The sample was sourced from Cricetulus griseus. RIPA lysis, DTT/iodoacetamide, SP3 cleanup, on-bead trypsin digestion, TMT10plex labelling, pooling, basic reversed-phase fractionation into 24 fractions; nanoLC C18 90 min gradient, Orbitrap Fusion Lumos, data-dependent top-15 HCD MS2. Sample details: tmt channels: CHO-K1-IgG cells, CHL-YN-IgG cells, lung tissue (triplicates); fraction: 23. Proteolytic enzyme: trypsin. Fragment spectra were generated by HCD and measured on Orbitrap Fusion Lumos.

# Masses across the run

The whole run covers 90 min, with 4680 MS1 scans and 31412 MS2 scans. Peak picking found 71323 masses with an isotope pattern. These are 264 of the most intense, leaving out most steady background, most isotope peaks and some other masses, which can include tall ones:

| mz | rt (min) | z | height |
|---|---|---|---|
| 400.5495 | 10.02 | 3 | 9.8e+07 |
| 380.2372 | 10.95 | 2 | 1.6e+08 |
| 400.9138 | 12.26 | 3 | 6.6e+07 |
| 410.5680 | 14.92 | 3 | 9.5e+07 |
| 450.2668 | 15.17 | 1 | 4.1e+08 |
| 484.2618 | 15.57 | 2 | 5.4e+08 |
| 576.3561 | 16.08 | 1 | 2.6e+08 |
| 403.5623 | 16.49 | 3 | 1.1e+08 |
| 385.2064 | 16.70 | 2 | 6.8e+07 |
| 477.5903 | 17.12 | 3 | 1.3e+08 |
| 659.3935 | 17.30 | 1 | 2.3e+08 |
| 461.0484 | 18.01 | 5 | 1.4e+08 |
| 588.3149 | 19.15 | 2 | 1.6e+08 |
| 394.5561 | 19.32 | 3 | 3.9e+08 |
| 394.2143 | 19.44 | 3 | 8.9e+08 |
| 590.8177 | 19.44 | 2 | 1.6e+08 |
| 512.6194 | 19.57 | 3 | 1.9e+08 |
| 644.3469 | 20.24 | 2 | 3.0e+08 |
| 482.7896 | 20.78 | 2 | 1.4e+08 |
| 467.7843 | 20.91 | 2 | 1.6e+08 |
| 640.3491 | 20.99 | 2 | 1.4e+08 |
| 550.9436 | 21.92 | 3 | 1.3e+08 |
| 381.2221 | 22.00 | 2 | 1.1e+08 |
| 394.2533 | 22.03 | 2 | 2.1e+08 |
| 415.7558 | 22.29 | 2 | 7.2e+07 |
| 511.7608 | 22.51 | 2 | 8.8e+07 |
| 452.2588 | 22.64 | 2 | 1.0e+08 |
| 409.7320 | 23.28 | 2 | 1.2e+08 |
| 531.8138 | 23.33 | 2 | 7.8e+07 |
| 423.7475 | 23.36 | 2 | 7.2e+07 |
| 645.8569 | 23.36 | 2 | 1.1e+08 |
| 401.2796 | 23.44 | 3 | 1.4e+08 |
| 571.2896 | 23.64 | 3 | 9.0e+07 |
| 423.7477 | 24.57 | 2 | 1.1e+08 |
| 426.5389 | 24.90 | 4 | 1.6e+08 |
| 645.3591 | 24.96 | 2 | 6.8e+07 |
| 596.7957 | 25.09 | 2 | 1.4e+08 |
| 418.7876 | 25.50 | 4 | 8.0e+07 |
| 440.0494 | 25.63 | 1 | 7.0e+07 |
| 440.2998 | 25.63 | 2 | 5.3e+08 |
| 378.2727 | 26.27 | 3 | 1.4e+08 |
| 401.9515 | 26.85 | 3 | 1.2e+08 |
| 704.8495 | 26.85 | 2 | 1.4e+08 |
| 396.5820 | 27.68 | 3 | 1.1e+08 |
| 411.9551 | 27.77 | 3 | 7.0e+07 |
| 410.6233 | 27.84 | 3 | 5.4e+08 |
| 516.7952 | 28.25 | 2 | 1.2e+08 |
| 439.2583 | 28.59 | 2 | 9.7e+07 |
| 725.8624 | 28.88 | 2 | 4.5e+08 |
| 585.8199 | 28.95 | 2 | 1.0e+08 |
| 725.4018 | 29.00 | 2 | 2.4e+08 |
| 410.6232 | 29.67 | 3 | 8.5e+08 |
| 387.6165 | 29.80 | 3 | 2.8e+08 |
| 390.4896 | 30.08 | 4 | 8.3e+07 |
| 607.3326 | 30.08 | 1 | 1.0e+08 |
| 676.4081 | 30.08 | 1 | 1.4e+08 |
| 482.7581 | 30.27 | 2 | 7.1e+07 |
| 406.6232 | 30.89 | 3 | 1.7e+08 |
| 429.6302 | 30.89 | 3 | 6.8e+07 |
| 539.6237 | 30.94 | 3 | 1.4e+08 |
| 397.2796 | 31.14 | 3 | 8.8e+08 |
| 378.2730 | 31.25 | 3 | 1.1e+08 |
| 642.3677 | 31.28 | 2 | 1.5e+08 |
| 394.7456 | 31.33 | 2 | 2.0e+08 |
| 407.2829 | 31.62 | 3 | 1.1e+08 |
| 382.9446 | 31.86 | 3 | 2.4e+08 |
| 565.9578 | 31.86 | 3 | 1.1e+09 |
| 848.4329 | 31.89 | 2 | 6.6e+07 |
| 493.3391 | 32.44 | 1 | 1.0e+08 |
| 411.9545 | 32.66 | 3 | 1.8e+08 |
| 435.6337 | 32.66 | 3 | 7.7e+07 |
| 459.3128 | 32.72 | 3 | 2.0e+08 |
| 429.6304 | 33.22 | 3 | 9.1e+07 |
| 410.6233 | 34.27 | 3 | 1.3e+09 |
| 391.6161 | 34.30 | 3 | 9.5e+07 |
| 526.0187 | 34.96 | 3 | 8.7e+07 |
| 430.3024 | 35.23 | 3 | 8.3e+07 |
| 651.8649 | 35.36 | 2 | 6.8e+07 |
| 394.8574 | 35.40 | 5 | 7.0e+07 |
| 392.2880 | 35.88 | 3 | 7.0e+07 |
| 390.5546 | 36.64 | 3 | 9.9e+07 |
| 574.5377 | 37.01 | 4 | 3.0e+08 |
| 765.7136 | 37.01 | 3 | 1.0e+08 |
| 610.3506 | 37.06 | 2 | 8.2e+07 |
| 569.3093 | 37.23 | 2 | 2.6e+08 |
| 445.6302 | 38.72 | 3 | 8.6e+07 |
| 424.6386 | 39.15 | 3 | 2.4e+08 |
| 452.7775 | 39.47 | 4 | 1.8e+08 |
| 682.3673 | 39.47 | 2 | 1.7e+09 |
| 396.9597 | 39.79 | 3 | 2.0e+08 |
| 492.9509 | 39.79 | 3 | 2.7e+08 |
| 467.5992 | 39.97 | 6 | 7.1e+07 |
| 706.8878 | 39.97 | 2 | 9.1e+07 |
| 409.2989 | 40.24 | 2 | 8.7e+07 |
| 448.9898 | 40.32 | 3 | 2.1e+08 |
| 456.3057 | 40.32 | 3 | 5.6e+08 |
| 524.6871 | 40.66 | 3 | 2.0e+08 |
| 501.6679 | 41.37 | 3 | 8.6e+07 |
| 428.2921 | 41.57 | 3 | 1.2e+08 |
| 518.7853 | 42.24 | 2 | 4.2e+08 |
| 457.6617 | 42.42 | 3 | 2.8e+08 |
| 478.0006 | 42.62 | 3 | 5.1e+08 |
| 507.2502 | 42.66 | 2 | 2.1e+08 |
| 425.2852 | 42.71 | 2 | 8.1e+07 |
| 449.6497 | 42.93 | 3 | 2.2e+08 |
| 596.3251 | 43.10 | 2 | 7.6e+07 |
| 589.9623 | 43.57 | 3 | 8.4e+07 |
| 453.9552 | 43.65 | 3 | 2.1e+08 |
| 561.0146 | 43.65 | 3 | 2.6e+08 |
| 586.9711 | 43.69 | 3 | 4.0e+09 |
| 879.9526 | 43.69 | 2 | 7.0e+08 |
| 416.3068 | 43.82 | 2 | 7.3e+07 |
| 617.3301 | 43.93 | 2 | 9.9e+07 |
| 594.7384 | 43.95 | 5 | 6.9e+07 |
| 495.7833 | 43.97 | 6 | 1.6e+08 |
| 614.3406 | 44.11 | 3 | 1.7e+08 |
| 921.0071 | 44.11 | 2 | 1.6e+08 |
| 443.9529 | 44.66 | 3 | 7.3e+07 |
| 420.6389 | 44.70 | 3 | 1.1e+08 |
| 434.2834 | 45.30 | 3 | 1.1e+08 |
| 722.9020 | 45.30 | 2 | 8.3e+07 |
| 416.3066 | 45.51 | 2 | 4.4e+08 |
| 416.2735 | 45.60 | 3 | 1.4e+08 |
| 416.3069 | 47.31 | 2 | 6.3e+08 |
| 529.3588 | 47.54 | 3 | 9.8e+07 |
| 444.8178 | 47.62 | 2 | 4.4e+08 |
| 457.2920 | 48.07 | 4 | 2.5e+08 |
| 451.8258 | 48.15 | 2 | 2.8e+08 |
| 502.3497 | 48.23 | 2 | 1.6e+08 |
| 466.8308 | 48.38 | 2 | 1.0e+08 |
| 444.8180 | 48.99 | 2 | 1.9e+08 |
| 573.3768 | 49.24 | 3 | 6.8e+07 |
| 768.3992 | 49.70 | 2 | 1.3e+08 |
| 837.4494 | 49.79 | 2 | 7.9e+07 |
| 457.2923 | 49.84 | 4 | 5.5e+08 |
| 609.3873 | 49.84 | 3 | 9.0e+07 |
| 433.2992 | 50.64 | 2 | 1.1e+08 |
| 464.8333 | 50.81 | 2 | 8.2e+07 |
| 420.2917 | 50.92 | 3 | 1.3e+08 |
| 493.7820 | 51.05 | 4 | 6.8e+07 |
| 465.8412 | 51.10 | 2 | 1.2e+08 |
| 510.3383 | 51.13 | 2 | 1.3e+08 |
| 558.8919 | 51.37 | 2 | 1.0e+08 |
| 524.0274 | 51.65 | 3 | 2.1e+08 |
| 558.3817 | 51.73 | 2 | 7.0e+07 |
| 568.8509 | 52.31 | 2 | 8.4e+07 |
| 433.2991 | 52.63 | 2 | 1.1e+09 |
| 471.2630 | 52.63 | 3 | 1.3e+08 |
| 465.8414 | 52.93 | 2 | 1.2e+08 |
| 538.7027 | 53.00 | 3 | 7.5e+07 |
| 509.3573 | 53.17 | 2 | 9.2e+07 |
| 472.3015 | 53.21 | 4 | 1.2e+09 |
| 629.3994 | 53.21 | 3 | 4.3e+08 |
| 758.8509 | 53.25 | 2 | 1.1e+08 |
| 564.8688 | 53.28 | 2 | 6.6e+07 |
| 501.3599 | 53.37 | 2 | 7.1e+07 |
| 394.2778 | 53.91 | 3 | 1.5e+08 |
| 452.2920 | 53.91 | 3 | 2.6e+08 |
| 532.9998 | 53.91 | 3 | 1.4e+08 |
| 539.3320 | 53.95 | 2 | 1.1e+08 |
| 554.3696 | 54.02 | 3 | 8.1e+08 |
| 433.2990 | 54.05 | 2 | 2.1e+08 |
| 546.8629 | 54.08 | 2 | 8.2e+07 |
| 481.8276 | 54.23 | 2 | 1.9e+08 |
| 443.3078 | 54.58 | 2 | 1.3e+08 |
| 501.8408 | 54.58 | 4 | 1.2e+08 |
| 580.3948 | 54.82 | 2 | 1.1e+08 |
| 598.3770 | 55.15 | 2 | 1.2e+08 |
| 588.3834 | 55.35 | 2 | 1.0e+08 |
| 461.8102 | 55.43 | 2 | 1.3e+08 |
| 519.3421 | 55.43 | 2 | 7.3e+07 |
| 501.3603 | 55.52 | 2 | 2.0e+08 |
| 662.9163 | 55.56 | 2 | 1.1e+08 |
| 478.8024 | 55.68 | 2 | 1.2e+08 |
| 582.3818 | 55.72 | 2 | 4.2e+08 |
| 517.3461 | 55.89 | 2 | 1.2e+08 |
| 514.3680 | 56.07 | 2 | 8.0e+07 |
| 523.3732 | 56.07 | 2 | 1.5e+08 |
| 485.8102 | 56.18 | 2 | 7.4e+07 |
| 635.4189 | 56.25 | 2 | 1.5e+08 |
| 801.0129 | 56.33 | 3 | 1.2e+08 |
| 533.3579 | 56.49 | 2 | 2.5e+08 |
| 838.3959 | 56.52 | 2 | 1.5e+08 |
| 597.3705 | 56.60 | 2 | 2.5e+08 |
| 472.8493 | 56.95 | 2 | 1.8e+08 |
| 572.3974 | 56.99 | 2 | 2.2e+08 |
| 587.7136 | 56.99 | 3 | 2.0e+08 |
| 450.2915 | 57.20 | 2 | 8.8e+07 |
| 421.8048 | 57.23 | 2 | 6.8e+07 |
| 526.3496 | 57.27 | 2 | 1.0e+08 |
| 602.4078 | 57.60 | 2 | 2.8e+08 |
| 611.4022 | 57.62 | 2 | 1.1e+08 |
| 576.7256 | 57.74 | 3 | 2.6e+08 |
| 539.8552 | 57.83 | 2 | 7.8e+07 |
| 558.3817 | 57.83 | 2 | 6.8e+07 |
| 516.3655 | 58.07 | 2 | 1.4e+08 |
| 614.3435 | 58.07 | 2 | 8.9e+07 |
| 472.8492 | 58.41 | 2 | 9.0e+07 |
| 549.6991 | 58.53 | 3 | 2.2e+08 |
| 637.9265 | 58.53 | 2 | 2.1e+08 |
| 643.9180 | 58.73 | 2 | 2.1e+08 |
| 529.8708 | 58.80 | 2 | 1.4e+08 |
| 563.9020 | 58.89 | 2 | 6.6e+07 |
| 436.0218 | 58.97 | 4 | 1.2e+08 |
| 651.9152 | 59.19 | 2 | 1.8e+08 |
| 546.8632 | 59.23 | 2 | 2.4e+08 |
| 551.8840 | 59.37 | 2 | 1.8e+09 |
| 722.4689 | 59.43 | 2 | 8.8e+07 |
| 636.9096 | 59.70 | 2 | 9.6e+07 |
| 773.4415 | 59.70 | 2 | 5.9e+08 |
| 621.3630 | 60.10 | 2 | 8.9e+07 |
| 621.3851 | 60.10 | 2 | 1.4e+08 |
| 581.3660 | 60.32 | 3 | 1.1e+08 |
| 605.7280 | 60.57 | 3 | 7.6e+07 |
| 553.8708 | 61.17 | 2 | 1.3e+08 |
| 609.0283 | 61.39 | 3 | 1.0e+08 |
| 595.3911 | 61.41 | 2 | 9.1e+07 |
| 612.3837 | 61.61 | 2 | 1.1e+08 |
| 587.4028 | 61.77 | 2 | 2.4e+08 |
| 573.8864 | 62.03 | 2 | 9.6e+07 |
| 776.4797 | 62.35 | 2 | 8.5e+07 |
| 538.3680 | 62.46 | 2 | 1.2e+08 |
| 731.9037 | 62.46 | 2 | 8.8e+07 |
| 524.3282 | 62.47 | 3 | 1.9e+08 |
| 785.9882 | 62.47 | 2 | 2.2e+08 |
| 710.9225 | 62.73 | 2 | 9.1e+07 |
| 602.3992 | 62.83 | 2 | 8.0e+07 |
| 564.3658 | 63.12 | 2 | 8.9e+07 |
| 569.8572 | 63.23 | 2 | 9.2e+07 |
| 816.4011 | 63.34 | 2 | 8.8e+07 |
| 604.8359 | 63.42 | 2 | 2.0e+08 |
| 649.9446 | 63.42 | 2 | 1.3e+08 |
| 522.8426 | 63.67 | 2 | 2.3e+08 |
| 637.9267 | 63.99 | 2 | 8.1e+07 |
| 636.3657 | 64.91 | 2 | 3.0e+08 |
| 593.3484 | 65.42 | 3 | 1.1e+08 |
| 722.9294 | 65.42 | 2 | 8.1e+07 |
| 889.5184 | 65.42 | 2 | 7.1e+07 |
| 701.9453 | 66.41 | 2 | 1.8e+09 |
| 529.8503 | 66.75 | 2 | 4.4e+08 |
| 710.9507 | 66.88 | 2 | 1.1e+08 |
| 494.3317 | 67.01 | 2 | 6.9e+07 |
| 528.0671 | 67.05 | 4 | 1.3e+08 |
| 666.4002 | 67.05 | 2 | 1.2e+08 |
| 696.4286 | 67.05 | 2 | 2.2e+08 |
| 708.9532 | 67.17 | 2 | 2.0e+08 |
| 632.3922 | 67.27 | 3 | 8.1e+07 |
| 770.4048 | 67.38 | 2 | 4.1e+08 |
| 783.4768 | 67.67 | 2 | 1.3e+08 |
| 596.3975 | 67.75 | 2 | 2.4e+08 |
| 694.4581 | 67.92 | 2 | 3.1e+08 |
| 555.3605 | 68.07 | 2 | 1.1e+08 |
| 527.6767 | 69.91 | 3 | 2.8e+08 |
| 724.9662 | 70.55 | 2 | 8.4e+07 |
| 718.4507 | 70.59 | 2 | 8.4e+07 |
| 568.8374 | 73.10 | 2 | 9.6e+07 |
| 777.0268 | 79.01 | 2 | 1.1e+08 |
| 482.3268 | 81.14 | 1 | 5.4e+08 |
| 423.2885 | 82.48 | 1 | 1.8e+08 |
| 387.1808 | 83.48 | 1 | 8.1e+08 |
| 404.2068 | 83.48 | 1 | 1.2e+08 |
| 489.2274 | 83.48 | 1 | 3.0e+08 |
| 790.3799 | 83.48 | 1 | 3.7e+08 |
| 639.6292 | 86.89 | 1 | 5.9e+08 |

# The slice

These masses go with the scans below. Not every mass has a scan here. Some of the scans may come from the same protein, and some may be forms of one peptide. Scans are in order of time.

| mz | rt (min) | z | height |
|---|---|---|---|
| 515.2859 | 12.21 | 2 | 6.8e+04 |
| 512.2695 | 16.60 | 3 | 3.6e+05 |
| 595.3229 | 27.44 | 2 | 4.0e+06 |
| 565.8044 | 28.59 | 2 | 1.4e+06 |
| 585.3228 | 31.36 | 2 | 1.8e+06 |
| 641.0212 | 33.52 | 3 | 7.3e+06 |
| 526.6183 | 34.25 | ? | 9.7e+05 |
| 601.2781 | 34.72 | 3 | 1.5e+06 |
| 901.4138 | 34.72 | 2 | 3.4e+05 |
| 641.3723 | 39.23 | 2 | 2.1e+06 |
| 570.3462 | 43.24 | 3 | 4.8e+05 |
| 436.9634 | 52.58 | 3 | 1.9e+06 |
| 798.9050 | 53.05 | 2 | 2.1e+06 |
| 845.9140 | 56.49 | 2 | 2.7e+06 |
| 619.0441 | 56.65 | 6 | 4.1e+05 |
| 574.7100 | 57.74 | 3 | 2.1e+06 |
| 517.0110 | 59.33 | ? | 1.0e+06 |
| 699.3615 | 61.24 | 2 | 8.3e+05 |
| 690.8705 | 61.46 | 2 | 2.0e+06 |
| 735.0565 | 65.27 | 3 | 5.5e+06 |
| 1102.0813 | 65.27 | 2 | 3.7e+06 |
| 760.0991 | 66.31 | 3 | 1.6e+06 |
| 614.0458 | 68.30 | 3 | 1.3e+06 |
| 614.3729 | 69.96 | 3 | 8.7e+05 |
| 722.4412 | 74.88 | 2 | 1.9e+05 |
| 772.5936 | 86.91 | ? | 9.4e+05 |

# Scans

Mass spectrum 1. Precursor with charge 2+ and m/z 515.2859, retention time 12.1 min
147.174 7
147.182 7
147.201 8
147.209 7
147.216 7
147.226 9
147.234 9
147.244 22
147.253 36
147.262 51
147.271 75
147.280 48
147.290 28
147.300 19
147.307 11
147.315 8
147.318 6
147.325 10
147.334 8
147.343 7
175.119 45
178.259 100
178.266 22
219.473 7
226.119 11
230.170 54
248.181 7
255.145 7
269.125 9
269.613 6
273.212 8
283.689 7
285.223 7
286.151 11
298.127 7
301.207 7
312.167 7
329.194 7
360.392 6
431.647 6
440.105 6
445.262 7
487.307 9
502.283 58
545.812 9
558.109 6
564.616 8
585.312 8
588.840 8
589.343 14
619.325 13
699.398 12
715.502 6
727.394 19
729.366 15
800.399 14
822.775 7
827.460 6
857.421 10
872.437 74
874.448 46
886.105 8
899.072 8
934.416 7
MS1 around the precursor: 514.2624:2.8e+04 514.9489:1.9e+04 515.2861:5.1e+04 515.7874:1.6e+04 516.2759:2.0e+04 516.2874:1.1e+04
Top hit: not identified

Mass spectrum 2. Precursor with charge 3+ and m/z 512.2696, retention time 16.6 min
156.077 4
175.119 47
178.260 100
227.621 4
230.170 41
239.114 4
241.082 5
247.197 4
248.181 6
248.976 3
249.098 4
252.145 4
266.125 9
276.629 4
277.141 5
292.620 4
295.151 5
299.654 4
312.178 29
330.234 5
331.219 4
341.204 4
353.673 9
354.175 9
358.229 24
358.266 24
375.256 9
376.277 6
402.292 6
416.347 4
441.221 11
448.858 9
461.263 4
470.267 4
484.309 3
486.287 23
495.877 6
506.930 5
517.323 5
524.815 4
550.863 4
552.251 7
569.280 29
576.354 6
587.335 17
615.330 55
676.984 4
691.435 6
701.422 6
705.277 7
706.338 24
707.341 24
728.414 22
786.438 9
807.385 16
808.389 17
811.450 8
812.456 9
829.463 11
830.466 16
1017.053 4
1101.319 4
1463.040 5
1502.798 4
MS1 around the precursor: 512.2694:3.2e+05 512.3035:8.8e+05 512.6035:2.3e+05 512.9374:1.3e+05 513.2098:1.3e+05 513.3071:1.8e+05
Top hit: (+229.16)-QQELTHQEHR, 99%
Source protein: Vinculin (Vcl, A0A8C2MQX8)
Fragment annotation: y1 175.12, tag ion 230.17, TH internal 239.11, HQ internal 266.13, y4-NH3(2+) 276.63, y2-NH3 295.15, y2 312.18, a1 330.23, y5(2+) 353.67, b1 358.23, y3 441.22, b2 486.29, y4-NH3 552.25, y4 569.28, a3 587.34, b3 615.33, y5 706.34, b4 728.41, y6 807.39, b5-H2O 811.45, b5 829.46

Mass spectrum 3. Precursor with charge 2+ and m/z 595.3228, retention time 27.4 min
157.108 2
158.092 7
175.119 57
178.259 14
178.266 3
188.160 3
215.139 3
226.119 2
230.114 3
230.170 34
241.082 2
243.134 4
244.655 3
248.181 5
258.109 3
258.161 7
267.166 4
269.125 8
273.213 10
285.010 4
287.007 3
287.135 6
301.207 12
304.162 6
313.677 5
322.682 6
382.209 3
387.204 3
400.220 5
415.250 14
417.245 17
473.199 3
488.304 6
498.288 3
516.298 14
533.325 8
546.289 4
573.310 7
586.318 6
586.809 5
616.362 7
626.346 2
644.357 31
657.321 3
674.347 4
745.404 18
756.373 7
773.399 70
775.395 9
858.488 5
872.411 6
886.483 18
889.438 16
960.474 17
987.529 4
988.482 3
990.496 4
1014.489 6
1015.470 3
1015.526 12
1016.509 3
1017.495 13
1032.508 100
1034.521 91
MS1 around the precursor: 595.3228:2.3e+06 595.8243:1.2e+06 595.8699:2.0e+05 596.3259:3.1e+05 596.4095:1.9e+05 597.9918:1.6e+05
Top hit: (+229.16)-ANTQELER, 99%
Source protein: von Willebrand factor (I79_001376, G3GUL3)
Fragment annotation: y1-H2O 157.11, y1-NH3 158.09, y1 175.12, EL-CO internal 215.14, TQ internal 230.11, tag ion 230.17, EL internal 243.13, QE internal 258.11, a1 273.21, y2-NH3 287.14, b1 301.21, y2 304.16, y3-NH3 400.22, b2 415.25, y3 417.25, NTQE internal 473.20, a3 488.30, b3-H2O 498.29, b3 516.30, y4 546.29, precursor-H2O(2+) 586.32, precursor-NH3(2+) 586.81, a4 616.36, b4-H2O 626.35, b4 644.36, y5-NH3 657.32, y5 674.35, a5 745.40, b5-NH3 756.37, b5 773.40, y6 775.40, a6 858.49, y7-NH3 872.41, b6 886.48, y7 889.44, a7 987.53, b7 1015.53

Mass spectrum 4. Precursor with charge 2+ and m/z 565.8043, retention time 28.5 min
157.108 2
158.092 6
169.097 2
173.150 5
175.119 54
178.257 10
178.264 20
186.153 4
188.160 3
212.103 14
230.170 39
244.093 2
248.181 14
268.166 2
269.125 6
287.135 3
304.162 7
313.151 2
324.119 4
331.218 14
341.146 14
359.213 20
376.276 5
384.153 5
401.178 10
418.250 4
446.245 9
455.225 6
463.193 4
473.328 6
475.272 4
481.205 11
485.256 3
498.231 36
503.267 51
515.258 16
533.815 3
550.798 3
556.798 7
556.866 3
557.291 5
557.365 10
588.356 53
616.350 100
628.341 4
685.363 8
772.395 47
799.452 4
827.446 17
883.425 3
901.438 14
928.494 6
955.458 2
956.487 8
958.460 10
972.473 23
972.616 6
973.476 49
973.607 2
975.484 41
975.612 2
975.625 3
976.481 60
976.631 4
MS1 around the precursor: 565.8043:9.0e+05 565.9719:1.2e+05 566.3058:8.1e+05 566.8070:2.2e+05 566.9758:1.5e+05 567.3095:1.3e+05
Top hit: (+229.16)-ESGLPNER, 99%
Source protein: alpha-1,2-Mannosidase (LOC100756512, A0A9J7G7W7)
Fragment annotation: y1-H2O 157.11, y1-NH3 158.09, y1 175.12, PN internal 212.10, tag ion 230.17, NE internal 244.09, GLP internal 268.17, y2-NH3 287.14, y2 304.16, a1 331.22, PNE internal 341.15, b1 359.21, y3-NH3 401.18, a2 418.25, b2 446.25, a3 475.27, b3-H2O 485.26, y4-NH3 498.23, b3 503.27, y4 515.26, precursor-H2O(2+) 556.80, precursor-NH3(2+) 557.29, a4 588.36, b4 616.35, y5 628.34, y6 685.36, y7 772.40, a6 799.45, b6 827.45, a7 928.49, b7 956.49

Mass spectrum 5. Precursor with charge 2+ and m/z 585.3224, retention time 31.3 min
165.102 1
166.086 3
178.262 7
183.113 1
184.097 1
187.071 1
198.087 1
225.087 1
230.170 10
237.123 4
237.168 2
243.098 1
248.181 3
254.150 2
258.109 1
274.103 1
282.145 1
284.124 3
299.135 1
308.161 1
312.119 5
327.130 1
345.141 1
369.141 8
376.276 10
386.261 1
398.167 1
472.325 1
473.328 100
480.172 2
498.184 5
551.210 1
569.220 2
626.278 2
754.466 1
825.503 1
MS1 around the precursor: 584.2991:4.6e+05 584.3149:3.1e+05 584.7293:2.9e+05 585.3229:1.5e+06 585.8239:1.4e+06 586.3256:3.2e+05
Top hit: (+42.01)-QSLNPDPK(+229.16), 25%
Source protein: Mitoferrin-1 (Slc25a37, A0A8C2LPN6), if the peptide is right
Fragment annotation: tag ion 230.17, b2 258.11, NPD internal 327.13, y1 376.28, y2 473.33

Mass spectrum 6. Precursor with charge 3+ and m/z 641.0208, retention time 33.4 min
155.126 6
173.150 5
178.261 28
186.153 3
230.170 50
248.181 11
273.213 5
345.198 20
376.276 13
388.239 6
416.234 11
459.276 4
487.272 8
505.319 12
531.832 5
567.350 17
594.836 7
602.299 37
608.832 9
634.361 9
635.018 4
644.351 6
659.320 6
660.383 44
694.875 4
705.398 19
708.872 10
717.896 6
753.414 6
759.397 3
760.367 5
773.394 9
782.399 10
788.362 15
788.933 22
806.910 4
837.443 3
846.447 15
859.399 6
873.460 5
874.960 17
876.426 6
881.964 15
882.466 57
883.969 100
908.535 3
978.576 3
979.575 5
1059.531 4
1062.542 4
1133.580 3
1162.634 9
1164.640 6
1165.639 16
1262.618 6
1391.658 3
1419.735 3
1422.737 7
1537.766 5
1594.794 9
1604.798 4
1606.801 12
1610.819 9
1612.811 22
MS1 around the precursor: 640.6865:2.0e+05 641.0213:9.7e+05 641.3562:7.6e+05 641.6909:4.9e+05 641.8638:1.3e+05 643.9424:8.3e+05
Top hit: (+229.16)-DAADGEAK(+229.16)AEEK(+229.16), 99%
Source protein: Brain abundant, membrane attached signal protein 1 (LOC113833947, A0A8C2LTY0)
Fragment annotation: tag ion 230.17, b1 345.20, y1 376.28, a2 388.24, b2 416.23, a3 459.28, b3 487.27, y2 505.32, y5(2+) 531.83, y6(2+) 567.35, b4 602.30, b8(2+) 608.83, y3 634.36, precursor-H2O(3+) 635.02, b9(2+) 644.35, b5 659.32, y8(2+) 660.38, y4 705.40, b10(2+) 708.87, y9(2+) 717.90, y10(2+) 753.41, a6 760.37, b11(2+) 773.39, b6 788.36, y11(2+) 788.93, b7 859.40

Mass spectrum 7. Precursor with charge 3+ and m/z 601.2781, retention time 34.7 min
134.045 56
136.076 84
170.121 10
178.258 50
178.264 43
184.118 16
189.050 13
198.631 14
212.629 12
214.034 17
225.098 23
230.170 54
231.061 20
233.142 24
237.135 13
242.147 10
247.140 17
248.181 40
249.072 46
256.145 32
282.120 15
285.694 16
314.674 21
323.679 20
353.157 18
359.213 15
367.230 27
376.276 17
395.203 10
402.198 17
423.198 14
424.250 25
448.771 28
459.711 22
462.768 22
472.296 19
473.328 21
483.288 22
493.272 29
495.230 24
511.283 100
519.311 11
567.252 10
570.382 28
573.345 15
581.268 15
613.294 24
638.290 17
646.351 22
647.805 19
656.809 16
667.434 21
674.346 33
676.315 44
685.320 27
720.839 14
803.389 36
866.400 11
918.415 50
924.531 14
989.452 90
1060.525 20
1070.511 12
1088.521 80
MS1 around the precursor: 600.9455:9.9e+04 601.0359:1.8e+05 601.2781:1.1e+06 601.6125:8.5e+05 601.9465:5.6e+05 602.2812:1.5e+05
Top hit: (+229.16)-HGSYEN(+0.98)AVHSGALDD, 99%
Source protein: T-complex protein 1 subunit alpha (TCP1, P18279)
Fragment annotation: y1 134.05, imm. Y 136.08, b1(2+) 184.12, b2(2+) 212.63, HS internal 225.10, tag ion 230.17, y2-H2O 231.06, VH internal 237.14, GAL internal 242.15, b3-H2O(2+) 247.14, y2 249.07, b3(2+) 256.15, HSG internal 282.12, HSGA internal 353.16, b1 367.23, AVHS internal 395.20, b5(2+) 402.20, N(+0.98)AVH internal 423.20, b2 424.25, b6(2+) 459.71, a3 483.29, b3-H2O 493.27, b7(2+) 495.23, b3 511.28, b9(2+) 613.29, a4 646.35, b10-H2O(2+) 647.81, b10(2+) 656.81, b4 674.35, b11-H2O(2+) 676.32, b11(2+) 685.32, b12(2+) 720.84, b5 803.39, y9-H2O 866.40, b6 918.42, b7 989.45, a8 1060.53, b8-H2O 1070.51, b8 1088.52

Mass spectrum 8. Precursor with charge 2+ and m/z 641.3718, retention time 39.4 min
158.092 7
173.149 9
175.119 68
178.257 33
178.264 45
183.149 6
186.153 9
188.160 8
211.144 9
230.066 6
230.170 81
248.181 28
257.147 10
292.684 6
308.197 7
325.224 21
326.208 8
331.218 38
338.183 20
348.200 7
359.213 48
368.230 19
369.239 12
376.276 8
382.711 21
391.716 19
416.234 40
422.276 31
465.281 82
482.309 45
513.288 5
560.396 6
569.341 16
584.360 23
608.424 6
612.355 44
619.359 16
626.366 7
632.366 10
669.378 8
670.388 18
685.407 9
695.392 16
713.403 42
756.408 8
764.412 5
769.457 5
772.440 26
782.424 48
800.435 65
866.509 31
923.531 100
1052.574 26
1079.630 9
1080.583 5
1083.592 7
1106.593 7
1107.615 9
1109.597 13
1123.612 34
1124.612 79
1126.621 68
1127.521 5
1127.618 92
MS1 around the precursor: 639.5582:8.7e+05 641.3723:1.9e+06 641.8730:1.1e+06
Top hit: (+229.16)-EGPVTSPPLR, 99%
Source protein: non-specific serine/threonine protein kinase (Wnk1, A0A9J7JQZ1)
Fragment annotation: y1-NH3 158.09, y1 175.12, PL-CO internal 183.15, PL internal 211.14, tag ion 230.17, PPL internal 308.20, a1 331.22, b1 359.21, y3-NH3 368.23, b2 416.23, y4-NH3 465.28, y4 482.31, b3 513.29, y5 569.34, a4 584.36, b4 612.36, precursor-H2O(2+) 632.37, y6 670.39, a5 685.41, b5-H2O 695.39, b5 713.40, y7 769.46, a6 772.44, b6-H2O 782.42, b6 800.44, y8 866.51, y9 923.53, a9 1079.63, b9 1107.62

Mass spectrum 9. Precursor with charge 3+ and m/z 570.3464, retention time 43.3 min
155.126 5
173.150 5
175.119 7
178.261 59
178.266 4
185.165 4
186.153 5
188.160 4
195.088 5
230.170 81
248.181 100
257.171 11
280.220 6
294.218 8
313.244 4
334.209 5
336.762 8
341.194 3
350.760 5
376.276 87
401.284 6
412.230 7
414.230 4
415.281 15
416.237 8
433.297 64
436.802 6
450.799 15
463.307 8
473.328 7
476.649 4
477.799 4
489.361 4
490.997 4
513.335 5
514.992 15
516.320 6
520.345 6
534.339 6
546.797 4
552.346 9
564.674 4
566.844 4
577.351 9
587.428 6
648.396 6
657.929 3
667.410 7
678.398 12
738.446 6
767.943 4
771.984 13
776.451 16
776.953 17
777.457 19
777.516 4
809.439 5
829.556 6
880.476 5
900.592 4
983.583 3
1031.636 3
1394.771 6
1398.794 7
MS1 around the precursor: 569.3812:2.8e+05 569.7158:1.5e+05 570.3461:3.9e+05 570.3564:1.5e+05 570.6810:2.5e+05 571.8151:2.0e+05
Top hit: (+229.16)-K(+229.16)LEAMTNSK(+229.16), 99%
Source protein: Vinculin (Vcl, A0A8C2MQX8)
Fragment annotation: tag ion 230.17, b1(2+) 294.22, b2(2+) 350.76, y1 376.28, b3(2+) 415.28, b4(2+) 450.80, y2 463.31, b5(2+) 516.32, precursor-NH3(3+) 564.67, b6(2+) 566.84, y3 577.35, b1 587.43, y4 678.40, y5 809.44, b3 829.56, y6 880.48, b4 900.59, b5 1031.64

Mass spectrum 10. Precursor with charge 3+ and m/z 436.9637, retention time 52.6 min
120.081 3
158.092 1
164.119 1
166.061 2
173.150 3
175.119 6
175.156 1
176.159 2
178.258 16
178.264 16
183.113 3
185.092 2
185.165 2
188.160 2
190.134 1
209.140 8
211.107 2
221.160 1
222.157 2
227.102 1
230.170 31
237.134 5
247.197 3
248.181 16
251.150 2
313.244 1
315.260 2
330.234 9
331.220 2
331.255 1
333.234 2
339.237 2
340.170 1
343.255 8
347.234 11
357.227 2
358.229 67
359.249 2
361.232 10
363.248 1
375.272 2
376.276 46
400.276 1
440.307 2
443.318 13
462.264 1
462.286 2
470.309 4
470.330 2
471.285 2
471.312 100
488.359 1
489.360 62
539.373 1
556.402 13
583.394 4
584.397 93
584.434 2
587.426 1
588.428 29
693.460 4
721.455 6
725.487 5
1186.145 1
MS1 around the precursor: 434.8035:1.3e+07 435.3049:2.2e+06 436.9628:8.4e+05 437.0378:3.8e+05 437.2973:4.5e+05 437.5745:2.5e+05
Top hit: (+229.16)-QLLHVIK(+229.16), 95%
Source protein: ESF1 homolog isoform X3 (Esf1, A0A9J7JV48)
Fragment annotation: HV-CO internal 209.14, tag ion 230.17, HV internal 237.13, LH internal 251.15, a1 330.23, b1 358.23, y1-NH3 359.25, b4(2+) 361.23, y4(2+) 363.25, y1 376.28, a2 443.32, b2 471.31, y2 489.36, a3 556.40, b3 584.40, y3 588.43, a4 693.46, b4 721.46, y4 725.49

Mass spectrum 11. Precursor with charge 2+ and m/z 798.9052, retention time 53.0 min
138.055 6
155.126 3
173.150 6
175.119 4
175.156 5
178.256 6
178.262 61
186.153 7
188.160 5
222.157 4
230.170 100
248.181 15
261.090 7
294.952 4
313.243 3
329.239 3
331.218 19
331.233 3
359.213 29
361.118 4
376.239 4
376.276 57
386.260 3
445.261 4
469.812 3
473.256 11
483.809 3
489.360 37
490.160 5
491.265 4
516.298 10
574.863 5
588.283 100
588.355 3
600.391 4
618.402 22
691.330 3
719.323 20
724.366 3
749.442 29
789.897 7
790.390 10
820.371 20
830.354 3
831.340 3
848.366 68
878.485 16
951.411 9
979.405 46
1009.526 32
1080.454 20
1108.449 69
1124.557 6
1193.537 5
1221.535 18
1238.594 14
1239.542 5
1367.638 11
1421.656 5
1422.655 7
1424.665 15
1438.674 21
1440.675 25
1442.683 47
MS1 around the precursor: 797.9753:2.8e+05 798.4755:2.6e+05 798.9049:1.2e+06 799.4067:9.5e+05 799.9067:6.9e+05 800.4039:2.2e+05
Top hit: (+229.16)-ENDMEMEIK(+229.16), 99%
Source protein: ESF1 homolog isoform X3 (Esf1, A0A9J7JV48)
Fragment annotation: tag ion 230.17, ME internal 261.09, a1 331.22, b1 359.21, NDM internal 361.12, y1 376.28, a2 445.26, b2 473.26, y2 489.36, NDME internal 490.16, b3 588.28, y3-H2O 600.39, y3 618.40, a4 691.33, b4 719.32, y4 749.44, precursor-H2O(2+) 789.90, precursor-NH3(2+) 790.39, a5 820.37, b5-H2O 830.35, b5-NH3 831.34, b5 848.37, y5 878.49, a6 951.41, b6 979.41, y6 1009.53, a7 1080.45, b7 1108.45, y7 1124.56, a8 1193.54, b8 1221.54, y8 1238.59

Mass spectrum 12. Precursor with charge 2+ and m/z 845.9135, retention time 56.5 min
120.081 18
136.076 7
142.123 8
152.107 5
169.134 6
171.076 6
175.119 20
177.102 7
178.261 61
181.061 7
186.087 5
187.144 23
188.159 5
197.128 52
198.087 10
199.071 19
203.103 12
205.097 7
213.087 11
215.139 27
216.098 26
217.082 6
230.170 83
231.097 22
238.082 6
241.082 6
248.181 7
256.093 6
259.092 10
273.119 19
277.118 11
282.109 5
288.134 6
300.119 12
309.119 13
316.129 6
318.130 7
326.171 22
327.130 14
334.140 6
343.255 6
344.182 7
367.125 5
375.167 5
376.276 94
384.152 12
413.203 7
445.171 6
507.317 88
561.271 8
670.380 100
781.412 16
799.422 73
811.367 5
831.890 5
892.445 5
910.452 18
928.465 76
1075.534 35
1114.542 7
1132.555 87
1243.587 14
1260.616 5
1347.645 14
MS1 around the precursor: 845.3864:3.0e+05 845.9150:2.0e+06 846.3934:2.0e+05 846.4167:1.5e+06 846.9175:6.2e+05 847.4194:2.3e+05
Top hit: LTESQGFEEYMK(+229.16), 99%
Source protein: Fatty acid-binding protein 5 isoform X2 (Fabp5, A0A3L7I907)
Fragment annotation: imm. F 120.08, imm. Y 136.08, GF-CO internal 177.10, QG internal 186.09, a2 187.14, b2-H2O 197.13, SQ-H2O internal 198.09, ES-H2O internal 199.07, TE-CO internal 203.10, GF internal 205.10, TE-H2O internal 213.09, b2 215.14, SQ internal 216.10, ES internal 217.08, tag ion 230.17, TE internal 231.10, EE-H2O internal 241.08, EE internal 259.09, SQG internal 273.12, FE internal 277.12, TES-H2O internal 300.12, GFE-H2O internal 316.13, TES internal 318.13, b3-H2O 326.17, GFE internal 334.14, b3 344.18, y1 376.28, b4-H2O 413.20, y2 507.32, y3 670.38, y4-H2O 781.41, y4 799.42, y5-H2O 910.45, y5 928.47, y6 1075.53, y7-H2O 1114.54, y7 1132.56, y8-NH3 1243.59, y8 1260.62, y9 1347.65

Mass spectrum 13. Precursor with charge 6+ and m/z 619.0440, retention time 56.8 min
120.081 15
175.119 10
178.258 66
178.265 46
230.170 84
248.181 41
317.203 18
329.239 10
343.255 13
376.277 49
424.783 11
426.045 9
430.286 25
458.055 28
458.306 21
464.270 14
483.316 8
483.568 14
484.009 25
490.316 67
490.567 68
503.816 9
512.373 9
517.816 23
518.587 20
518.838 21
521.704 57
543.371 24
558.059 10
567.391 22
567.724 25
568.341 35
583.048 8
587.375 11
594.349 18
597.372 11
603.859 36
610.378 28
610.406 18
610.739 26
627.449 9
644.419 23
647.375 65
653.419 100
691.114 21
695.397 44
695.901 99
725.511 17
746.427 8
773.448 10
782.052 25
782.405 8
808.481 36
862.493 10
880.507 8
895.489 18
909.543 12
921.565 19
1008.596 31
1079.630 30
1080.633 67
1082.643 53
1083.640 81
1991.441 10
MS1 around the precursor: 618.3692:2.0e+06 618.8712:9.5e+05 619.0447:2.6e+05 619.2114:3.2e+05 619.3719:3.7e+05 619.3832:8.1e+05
Top hit: (+229.16)-K(+229.16)PIK(+229.16)VPVLHEELFTPSATGEK(+229.16)DK(+229.16), 99%
Source protein: Evolutionarily conserved signaling intermediate in Toll pathway, mitochondrial (Ecsit, A0A9J7GY04)
Fragment annotation: imm. F 120.08, tag ion 230.17, y1 376.28, y3(2+) 424.78, y9(3+) 464.27, b7(3+) 484.01, y5(2+) 517.82, b8(3+) 521.70, b9(3+) 567.39, b9(3+) 13C 567.72, y6(2+) 568.34, y7(2+) 603.86, b10(3+) 610.41, b10(3+) 13C 610.74, b5(2+) 627.45, y8(2+) 647.38, b11(3+) 653.42, b12(3+) 691.11, y9(2+) 695.90, b7(2+) 725.51, y10(2+) 746.43, b8(2+) 782.05

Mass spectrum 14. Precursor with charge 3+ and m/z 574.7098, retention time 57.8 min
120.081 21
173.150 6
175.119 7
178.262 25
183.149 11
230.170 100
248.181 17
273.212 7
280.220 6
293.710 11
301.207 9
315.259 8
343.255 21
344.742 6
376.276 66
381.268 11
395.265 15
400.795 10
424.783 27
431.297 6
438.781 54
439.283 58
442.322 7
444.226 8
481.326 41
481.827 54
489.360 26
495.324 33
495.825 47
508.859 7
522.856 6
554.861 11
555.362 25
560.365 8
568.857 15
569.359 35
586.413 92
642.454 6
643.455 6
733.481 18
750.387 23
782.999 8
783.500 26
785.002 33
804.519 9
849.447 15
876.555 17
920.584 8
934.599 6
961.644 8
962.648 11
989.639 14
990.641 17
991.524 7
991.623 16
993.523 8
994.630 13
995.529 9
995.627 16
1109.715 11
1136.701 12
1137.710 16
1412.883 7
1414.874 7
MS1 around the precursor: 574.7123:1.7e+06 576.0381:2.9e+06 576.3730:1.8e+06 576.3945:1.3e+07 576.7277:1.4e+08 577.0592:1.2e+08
Top hit: (+229.16)-K(+229.16)TTSLFPIK(+229.16), 99%
Source protein: Sorting nexin-1 (Snx1, G3H530)
Fragment annotation: imm. F 120.08, tag ion 230.17, y3(2+) 293.71, b2(2+) 344.74, y1 376.28, b3(2+) 395.27, b4(2+) 438.78, b4(2+) 13C 439.28, y2 489.36, b5(2+) 495.32, b6(2+) 568.86, y3 586.41, y4 733.48, b4 876.56, a5 961.64, b5 989.64, b5 13C 990.64, b6 1136.70, b6 13C 1137.71

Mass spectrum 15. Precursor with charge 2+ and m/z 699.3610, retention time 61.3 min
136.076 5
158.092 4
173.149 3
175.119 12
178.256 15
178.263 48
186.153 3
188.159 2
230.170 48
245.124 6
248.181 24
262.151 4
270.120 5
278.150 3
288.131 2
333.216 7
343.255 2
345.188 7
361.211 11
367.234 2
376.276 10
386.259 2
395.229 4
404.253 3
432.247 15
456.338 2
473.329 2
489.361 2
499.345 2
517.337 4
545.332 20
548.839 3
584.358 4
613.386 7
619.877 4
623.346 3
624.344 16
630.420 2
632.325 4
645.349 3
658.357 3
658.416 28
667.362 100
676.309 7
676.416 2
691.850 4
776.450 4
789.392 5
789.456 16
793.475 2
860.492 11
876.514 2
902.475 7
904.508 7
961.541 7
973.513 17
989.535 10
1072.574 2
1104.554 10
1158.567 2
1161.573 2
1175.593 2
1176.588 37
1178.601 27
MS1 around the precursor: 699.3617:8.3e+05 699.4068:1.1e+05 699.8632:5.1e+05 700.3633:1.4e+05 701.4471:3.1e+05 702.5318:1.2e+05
Top hit: (+229.16)-MALLMAEM(+15.99)SR, 99%
Source protein: Vinculin (Vcl, A0A8C2MQX8)
Fragment annotation: y1-NH3 158.09, y1 175.12, tag ion 230.17, y2-NH3 245.12, y2 262.15, a1 333.22, y3-CH4SO 345.19, b1 361.21, a2 404.25, b2 432.25, a3 517.34, b3 545.33, a4 630.42, b4 658.42, precursor-CH4SO(2+) 667.36, y6-CH4SO 676.31, y7-CH4SO 789.39, b5 789.46, b6 860.49, y8-CH4SO 902.48, a7 961.54, y9-CH4SO 973.51, b7 989.54, b8-CH4SO 1072.57

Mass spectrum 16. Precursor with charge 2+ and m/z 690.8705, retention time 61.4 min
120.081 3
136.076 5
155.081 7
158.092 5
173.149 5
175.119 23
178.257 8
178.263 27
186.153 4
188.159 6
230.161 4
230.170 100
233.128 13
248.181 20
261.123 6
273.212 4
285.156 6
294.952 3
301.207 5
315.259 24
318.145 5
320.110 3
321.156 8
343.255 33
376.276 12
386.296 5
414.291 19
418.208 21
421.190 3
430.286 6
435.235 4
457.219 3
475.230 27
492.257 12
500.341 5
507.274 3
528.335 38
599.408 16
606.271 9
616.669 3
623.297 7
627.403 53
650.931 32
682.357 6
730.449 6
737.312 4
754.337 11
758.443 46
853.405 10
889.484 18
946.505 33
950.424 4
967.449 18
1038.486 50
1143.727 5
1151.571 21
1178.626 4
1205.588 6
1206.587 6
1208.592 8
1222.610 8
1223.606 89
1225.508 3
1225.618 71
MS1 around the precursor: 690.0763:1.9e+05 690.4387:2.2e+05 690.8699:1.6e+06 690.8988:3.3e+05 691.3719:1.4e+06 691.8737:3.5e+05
Top hit: (+229.16)-LANVMMGPYR, 99%
Source protein: Vinculin (Vcl, A0A8C2MQX8)
Fragment annotation: imm. Y 136.08, GP internal 155.08, y1-NH3 158.09, y1 175.12, tag ion 230.17, PY-CO internal 233.13, PY internal 261.12, ANV internal 285.16, a1 315.26, GPY internal 318.15, MMG internal 320.11, y2-NH3 321.16, b1 343.26, a2 386.30, b2 414.29, y3-NH3 418.21, y3 435.24, y4-NH3 475.23, y4 492.26, a3 500.34, b3 528.34, a4 599.41, y5-NH3 606.27, y5 623.30, b4 627.40, precursor-NH3(2+) 682.36, a5 730.45, y6-NH3 737.31, y6 754.34, b5 758.44, y7 853.41, b6 889.48, b7 946.51, y8-NH3 950.42, y8 967.45, y9 1038.49

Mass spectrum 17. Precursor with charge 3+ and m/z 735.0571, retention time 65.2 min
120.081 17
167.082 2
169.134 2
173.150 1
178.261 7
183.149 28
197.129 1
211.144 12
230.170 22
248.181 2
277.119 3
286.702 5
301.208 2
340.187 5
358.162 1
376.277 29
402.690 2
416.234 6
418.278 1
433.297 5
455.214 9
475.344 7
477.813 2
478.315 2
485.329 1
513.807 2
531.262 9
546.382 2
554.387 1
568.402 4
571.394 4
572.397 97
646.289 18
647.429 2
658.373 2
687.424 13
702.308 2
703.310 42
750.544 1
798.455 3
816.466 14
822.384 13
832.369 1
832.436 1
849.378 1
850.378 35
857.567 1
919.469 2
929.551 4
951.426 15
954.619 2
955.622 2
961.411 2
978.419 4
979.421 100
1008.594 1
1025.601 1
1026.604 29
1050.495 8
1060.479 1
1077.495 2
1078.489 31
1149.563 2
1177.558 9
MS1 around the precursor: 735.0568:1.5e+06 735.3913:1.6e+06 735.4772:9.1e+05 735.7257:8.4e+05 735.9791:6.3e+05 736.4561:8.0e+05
Top hit: (+229.16)-ADDDGFEVVPIEDPVK(+229.16), 99%
Source protein: pre-rRNA processing protein FTSJ3 (Ftsj3, G3HCU9)
Fragment annotation: imm. F 120.08, VP-CO internal 169.13, PI-CO internal 183.15, VP internal 197.13, PI internal 211.14, tag ion 230.17, FE internal 277.12, y3(2+) 286.70, b1 301.21, PIE internal 340.19, IED internal 358.16, y1 376.28, b2 416.23, PIED internal 455.21, y2 475.34, y7(2+) 513.81, b3 531.26, y3-H2O 554.39, y3 572.40, b4 646.29, y4 687.42, b5 703.31, y5-H2O 798.46, y5 816.47, a6 822.38, b6-H2O 832.37, b6 850.38, y6 929.55, a7 951.43, b7-H2O 961.41, b7 979.42, y7-H2O 1008.59, y7 1026.60, a8 1050.50, b8-H2O 1060.48, b8 1078.49, a9 1149.56, b9 1177.56
Another precursor seems to contribute: (+229.16)-LGSGNSSSPSVPLK(+229.16)PLPPLTLGK(+229.16), charge 4, m/z 734.20; its peaks: y2 433.30, y3 546.38, y4 647.43, b5 658.37, b7 832.44, y6 857.57, b8 919.47, y7 954.62

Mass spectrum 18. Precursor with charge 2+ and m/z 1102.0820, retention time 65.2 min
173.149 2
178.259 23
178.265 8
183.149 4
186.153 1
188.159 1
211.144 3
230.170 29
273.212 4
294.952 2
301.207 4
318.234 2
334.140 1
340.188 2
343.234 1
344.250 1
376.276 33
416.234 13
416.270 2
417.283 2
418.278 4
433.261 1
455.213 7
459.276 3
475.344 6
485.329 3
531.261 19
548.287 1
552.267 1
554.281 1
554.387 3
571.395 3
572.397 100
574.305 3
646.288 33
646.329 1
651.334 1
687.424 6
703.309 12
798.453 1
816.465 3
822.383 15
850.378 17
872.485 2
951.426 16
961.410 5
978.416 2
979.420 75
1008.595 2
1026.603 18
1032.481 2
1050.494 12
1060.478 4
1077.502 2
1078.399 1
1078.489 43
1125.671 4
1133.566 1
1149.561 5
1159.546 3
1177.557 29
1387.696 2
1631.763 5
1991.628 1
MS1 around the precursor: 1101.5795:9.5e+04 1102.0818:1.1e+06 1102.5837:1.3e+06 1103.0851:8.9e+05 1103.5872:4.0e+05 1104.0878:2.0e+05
Same neutral mass as scan 17, at another charge and at about the same time. Shared peaks include scan 17's b8, b9, y1, y2, y3, y4, y5 and y7.
Top hit: (+229.16)-ADDDGFEVVPIEDPVK(+229.16), 99%
Source protein: pre-rRNA processing protein FTSJ3 (Ftsj3, G3HCU9)
Fragment annotation: PI-CO internal 183.15, PI internal 211.14, tag ion 230.17, a1 273.21, b1 301.21, GFE internal 334.14, PIE internal 340.19, y1 376.28, b2 416.23, PIED internal 455.21, y2 475.34, b3 531.26, PIEDP internal 552.27, y3-H2O 554.39, y3 572.40, b4 646.29, PIEDPV internal 651.33, y4 687.42, b5 703.31, y5-H2O 798.45, y5 816.47, a6 822.38, b6 850.38, a7 951.43, b7-H2O 961.41, b7 979.42, y7-H2O 1008.60, y7 1026.60, a8 1050.49, b8-H2O 1060.48, b8 1078.49, y8 1125.67, a9 1149.56, b9-H2O 1159.55, b9 1177.56, b11 1387.70, b13 1631.76

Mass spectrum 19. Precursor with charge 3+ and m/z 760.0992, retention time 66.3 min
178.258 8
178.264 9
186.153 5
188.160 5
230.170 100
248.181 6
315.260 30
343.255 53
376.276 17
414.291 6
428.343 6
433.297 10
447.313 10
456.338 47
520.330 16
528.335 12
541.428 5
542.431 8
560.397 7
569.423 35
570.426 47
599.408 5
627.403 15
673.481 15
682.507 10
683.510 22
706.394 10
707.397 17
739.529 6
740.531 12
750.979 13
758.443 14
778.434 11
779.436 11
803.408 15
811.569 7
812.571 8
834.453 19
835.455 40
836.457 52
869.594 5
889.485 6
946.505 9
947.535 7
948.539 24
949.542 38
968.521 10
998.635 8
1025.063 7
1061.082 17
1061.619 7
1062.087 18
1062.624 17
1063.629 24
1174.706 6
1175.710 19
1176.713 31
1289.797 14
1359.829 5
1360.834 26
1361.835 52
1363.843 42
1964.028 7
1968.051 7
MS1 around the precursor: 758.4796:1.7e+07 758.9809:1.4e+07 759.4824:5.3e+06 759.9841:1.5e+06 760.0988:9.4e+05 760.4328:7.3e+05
Against scan 16, the neutral mass is about 897.55 Da heavier. Shared peaks include that scan's b1, b2, b3, b4, b5, b6 and b7.
Top hit: (+229.16)-LANVMMGPYRQDLLAK(+229.16), 99%
Source protein: Vinculin (Vcl, A0A8C2MQX8)
Fragment annotation: tag ion 230.17, a1 315.26, b1 343.26, y1 376.28, b2 414.29, y2 447.31, b3 528.34, y3 560.40, a4 599.41, b4 627.40, y4 673.48, b5 758.44, b12(2+) 803.41, b6 889.49, b7 946.51, y15(2+) 968.52

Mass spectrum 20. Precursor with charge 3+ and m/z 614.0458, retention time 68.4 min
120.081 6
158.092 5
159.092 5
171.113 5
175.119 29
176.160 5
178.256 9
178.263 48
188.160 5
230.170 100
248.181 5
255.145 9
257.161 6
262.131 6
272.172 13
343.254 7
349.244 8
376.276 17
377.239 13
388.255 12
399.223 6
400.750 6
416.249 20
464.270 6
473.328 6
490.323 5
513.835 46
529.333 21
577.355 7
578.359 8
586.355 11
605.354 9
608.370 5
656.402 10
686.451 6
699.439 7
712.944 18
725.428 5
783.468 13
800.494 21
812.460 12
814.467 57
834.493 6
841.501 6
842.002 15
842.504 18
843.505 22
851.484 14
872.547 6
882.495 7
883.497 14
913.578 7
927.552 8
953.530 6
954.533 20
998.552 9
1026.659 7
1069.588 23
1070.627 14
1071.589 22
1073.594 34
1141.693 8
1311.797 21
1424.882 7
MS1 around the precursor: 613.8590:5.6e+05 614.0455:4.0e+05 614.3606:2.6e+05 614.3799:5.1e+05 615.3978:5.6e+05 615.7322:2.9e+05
Top hit: (+229.16)-WIGLDLINGK(+229.16)PR, 99%
Source protein: T-complex protein 1 subunit alpha (TCP1, P18279)
Fragment annotation: y1-NH3 158.09, imm. W 159.09, IG internal 171.11, y1 175.12, tag ion 230.17, y2-NH3 255.15, y2 272.17, a1 388.26, IGLD internal 399.22, y5(2+) 400.75, b1 416.25, y7(2+) 513.84, b2 529.33, b3 586.36, precursor-NH3(3+) 608.37, y10(2+) 656.40, y4 686.45, b4 699.44, y11(2+) 712.94, y5-NH3 783.47, y5 800.49, b5 814.47, y6 913.58, b6 927.55, y7 1026.66, y8 1141.69, y10 1311.80, y11 1424.88

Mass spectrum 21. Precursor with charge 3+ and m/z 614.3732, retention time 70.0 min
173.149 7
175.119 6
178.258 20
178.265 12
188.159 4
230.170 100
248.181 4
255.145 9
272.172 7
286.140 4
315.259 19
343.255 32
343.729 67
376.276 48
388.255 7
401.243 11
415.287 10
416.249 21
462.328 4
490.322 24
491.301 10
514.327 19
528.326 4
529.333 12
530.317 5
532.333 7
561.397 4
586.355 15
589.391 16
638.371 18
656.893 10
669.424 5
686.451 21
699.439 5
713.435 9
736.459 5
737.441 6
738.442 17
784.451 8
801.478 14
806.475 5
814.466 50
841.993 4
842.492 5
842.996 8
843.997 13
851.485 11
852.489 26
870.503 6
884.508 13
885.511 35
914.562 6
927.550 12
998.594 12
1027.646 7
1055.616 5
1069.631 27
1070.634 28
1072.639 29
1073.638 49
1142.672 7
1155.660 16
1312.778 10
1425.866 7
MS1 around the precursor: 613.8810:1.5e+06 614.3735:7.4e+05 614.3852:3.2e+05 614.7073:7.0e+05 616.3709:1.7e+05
Relative to scan 20, the neutral mass is about 0.98 Da heavier. Recurring here: that scan's b2, b3, b4, b5, b6, y1, y2 and y4. Shifted by that mass, divided by the ion's charge: that scan's y5 to 801.48, y5(2+) to 401.24, y6 to 914.56, y7 to 1027.65, y7(2+) to 514.33.
Top hit: (+229.16)-WIGLDLIN(+0.98)GK(+229.16)PR, 99%
Source protein: T-complex protein 1 subunit alpha (TCP1, P18279)
Fragment annotation: y1 175.12, tag ion 230.17, y2-NH3 255.15, y2 272.17, GLD internal 286.14, y4(2+) 343.73, a1 388.26, y5(2+) 401.24, b1 416.25, y7(2+) 514.33, b2 529.33, N(+0.98)GK(+229.16) internal 530.32, b3 586.36, y10(2+) 656.89, y4-NH3 669.42, y4 686.45, b4 699.44, y11(2+) 713.44, y5-NH3 784.45, y5 801.48, b5 814.47, y6 914.56, b6 927.55, y7 1027.65, y8 1142.67, b8 1155.66, y10 1312.78, y11 1425.87

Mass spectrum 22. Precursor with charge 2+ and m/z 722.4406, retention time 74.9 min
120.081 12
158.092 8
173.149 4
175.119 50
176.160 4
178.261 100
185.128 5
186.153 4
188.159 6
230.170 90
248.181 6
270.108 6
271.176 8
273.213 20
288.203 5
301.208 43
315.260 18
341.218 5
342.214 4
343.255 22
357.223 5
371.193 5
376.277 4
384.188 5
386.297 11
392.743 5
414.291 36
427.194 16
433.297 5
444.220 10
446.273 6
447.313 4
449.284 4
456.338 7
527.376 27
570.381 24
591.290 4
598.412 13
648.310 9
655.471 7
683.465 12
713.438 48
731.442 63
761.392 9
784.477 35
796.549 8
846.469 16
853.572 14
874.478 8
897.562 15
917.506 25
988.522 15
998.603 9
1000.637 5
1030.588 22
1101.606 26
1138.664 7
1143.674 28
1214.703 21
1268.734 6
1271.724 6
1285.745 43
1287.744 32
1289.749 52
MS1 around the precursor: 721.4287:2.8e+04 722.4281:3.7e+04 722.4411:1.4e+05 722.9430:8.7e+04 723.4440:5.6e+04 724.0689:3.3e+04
Top hit: (+229.16)-ALLAN(+0.98)ALTSALR, 99%
Source protein: Transmembrane protein 33 isoform X1 (Tmem33, A0A9J7F2X2)
Fragment annotation: y1-NH3 158.09, y1 175.12, LA internal 185.13, tag ion 230.17, y2-NH3 271.18, a1 273.21, y2 288.20, b1 301.21, y3-NH3 342.21, y7-H2O(2+) 357.22, LAN(+0.98)A internal 371.19, a2 386.30, b2 414.29, y4 446.27, b3 527.38, b4 598.41, b5 713.44, y7 731.44, b6 784.48, y8 846.47, b7 897.56, y9 917.51, b8 998.60, y10 1030.59, b10-H2O 1138.66, y11 1143.67

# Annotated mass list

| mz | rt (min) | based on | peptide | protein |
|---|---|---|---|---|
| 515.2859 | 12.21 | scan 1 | unknown | - |
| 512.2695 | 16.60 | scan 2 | (+229.16)-QQELTHQEHR | Vcl |
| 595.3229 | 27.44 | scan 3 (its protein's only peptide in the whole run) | (+229.16)-ANTQELER | von Willebrand factor (G3GUL3) (rests on one peptide) |
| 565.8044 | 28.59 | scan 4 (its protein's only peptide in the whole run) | (+229.16)-ESGLPNER | alpha-1,2-Mannosidase (A0A9J7G7W7) (rests on one peptide) |
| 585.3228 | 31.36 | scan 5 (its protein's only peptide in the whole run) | (+42.01)-QSLNPDPK(+229.16) (only a guess) | Slc25a37, if the peptide is right (rests on one peptide) |
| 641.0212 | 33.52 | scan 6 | (+229.16)-DAADGEAK(+229.16)AEEK(+229.16) | Brain abundant, membrane attached signal protein 1 (A0A8C2LTY0) |
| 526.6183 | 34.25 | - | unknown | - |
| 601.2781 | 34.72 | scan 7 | (+229.16)-HGSYEN(+0.98)AVHSGALDD | TCP1 |
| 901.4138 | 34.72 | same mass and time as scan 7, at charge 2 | (+229.16)-HGSYEN(+0.98)AVHSGALDD | TCP1 |
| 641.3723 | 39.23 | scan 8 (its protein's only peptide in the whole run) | (+229.16)-EGPVTSPPLR | Wnk1 (rests on one peptide) |
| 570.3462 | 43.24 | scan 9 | (+229.16)-K(+229.16)LEAMTNSK(+229.16) | Vcl |
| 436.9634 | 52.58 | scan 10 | (+229.16)-QLLHVIK(+229.16) | Esf1 |
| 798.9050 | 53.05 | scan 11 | (+229.16)-ENDMEMEIK(+229.16) | Esf1 |
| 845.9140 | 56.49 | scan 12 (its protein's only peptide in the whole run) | LTESQGFEEYMK(+229.16) | Fabp5 (rests on one peptide) |
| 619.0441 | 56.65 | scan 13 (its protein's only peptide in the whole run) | (+229.16)-K(+229.16)PIK(+229.16)VPVLHEELFTPSATGEK(+229.16)DK(+229.16) | Ecsit (rests on one peptide) |
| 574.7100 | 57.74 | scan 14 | (+229.16)-K(+229.16)TTSLFPIK(+229.16) | Snx1 |
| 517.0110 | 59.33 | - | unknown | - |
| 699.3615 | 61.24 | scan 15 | (+229.16)-MALLMAEM(+15.99)SR | Vcl |
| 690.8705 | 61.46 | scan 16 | (+229.16)-LANVMMGPYR | Vcl |
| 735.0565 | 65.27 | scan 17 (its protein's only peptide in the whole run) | (+229.16)-ADDDGFEVVPIEDPVK(+229.16) | Ftsj3 (rests on one peptide) |
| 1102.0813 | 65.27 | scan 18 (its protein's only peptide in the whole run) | (+229.16)-ADDDGFEVVPIEDPVK(+229.16) | Ftsj3 (rests on one peptide) |
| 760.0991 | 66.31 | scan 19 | (+229.16)-LANVMMGPYRQDLLAK(+229.16) | Vcl |
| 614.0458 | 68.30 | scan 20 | (+229.16)-WIGLDLINGK(+229.16)PR | TCP1 |
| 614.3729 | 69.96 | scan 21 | (+229.16)-WIGLDLIN(+0.98)GK(+229.16)PR | TCP1 |
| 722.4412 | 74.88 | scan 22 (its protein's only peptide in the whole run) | (+229.16)-ALLAN(+0.98)ALTSALR | Tmem33 (rests on one peptide) |
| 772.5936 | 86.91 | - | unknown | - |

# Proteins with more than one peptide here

- Scans 2, 9, 15, 16 and 19: 5 peptides of Vinculin (Vcl, A0A8C2MQX8). These scans cover residues 179-188, 373-381, 529-544 and 994-1003 of its 1134 residues.
- Scans 7, 20 and 21: 2 peptides of T-complex protein 1 subunit alpha (TCP1, P18279). These scans cover residues 485-496 and 542-556 of its 556 residues.
- Scans 10 and 11: 2 peptides of ESF1 homolog isoform X3 (Esf1, A0A9J7JV48). These scans cover residues 567-573 and 581-589 of its 834 residues.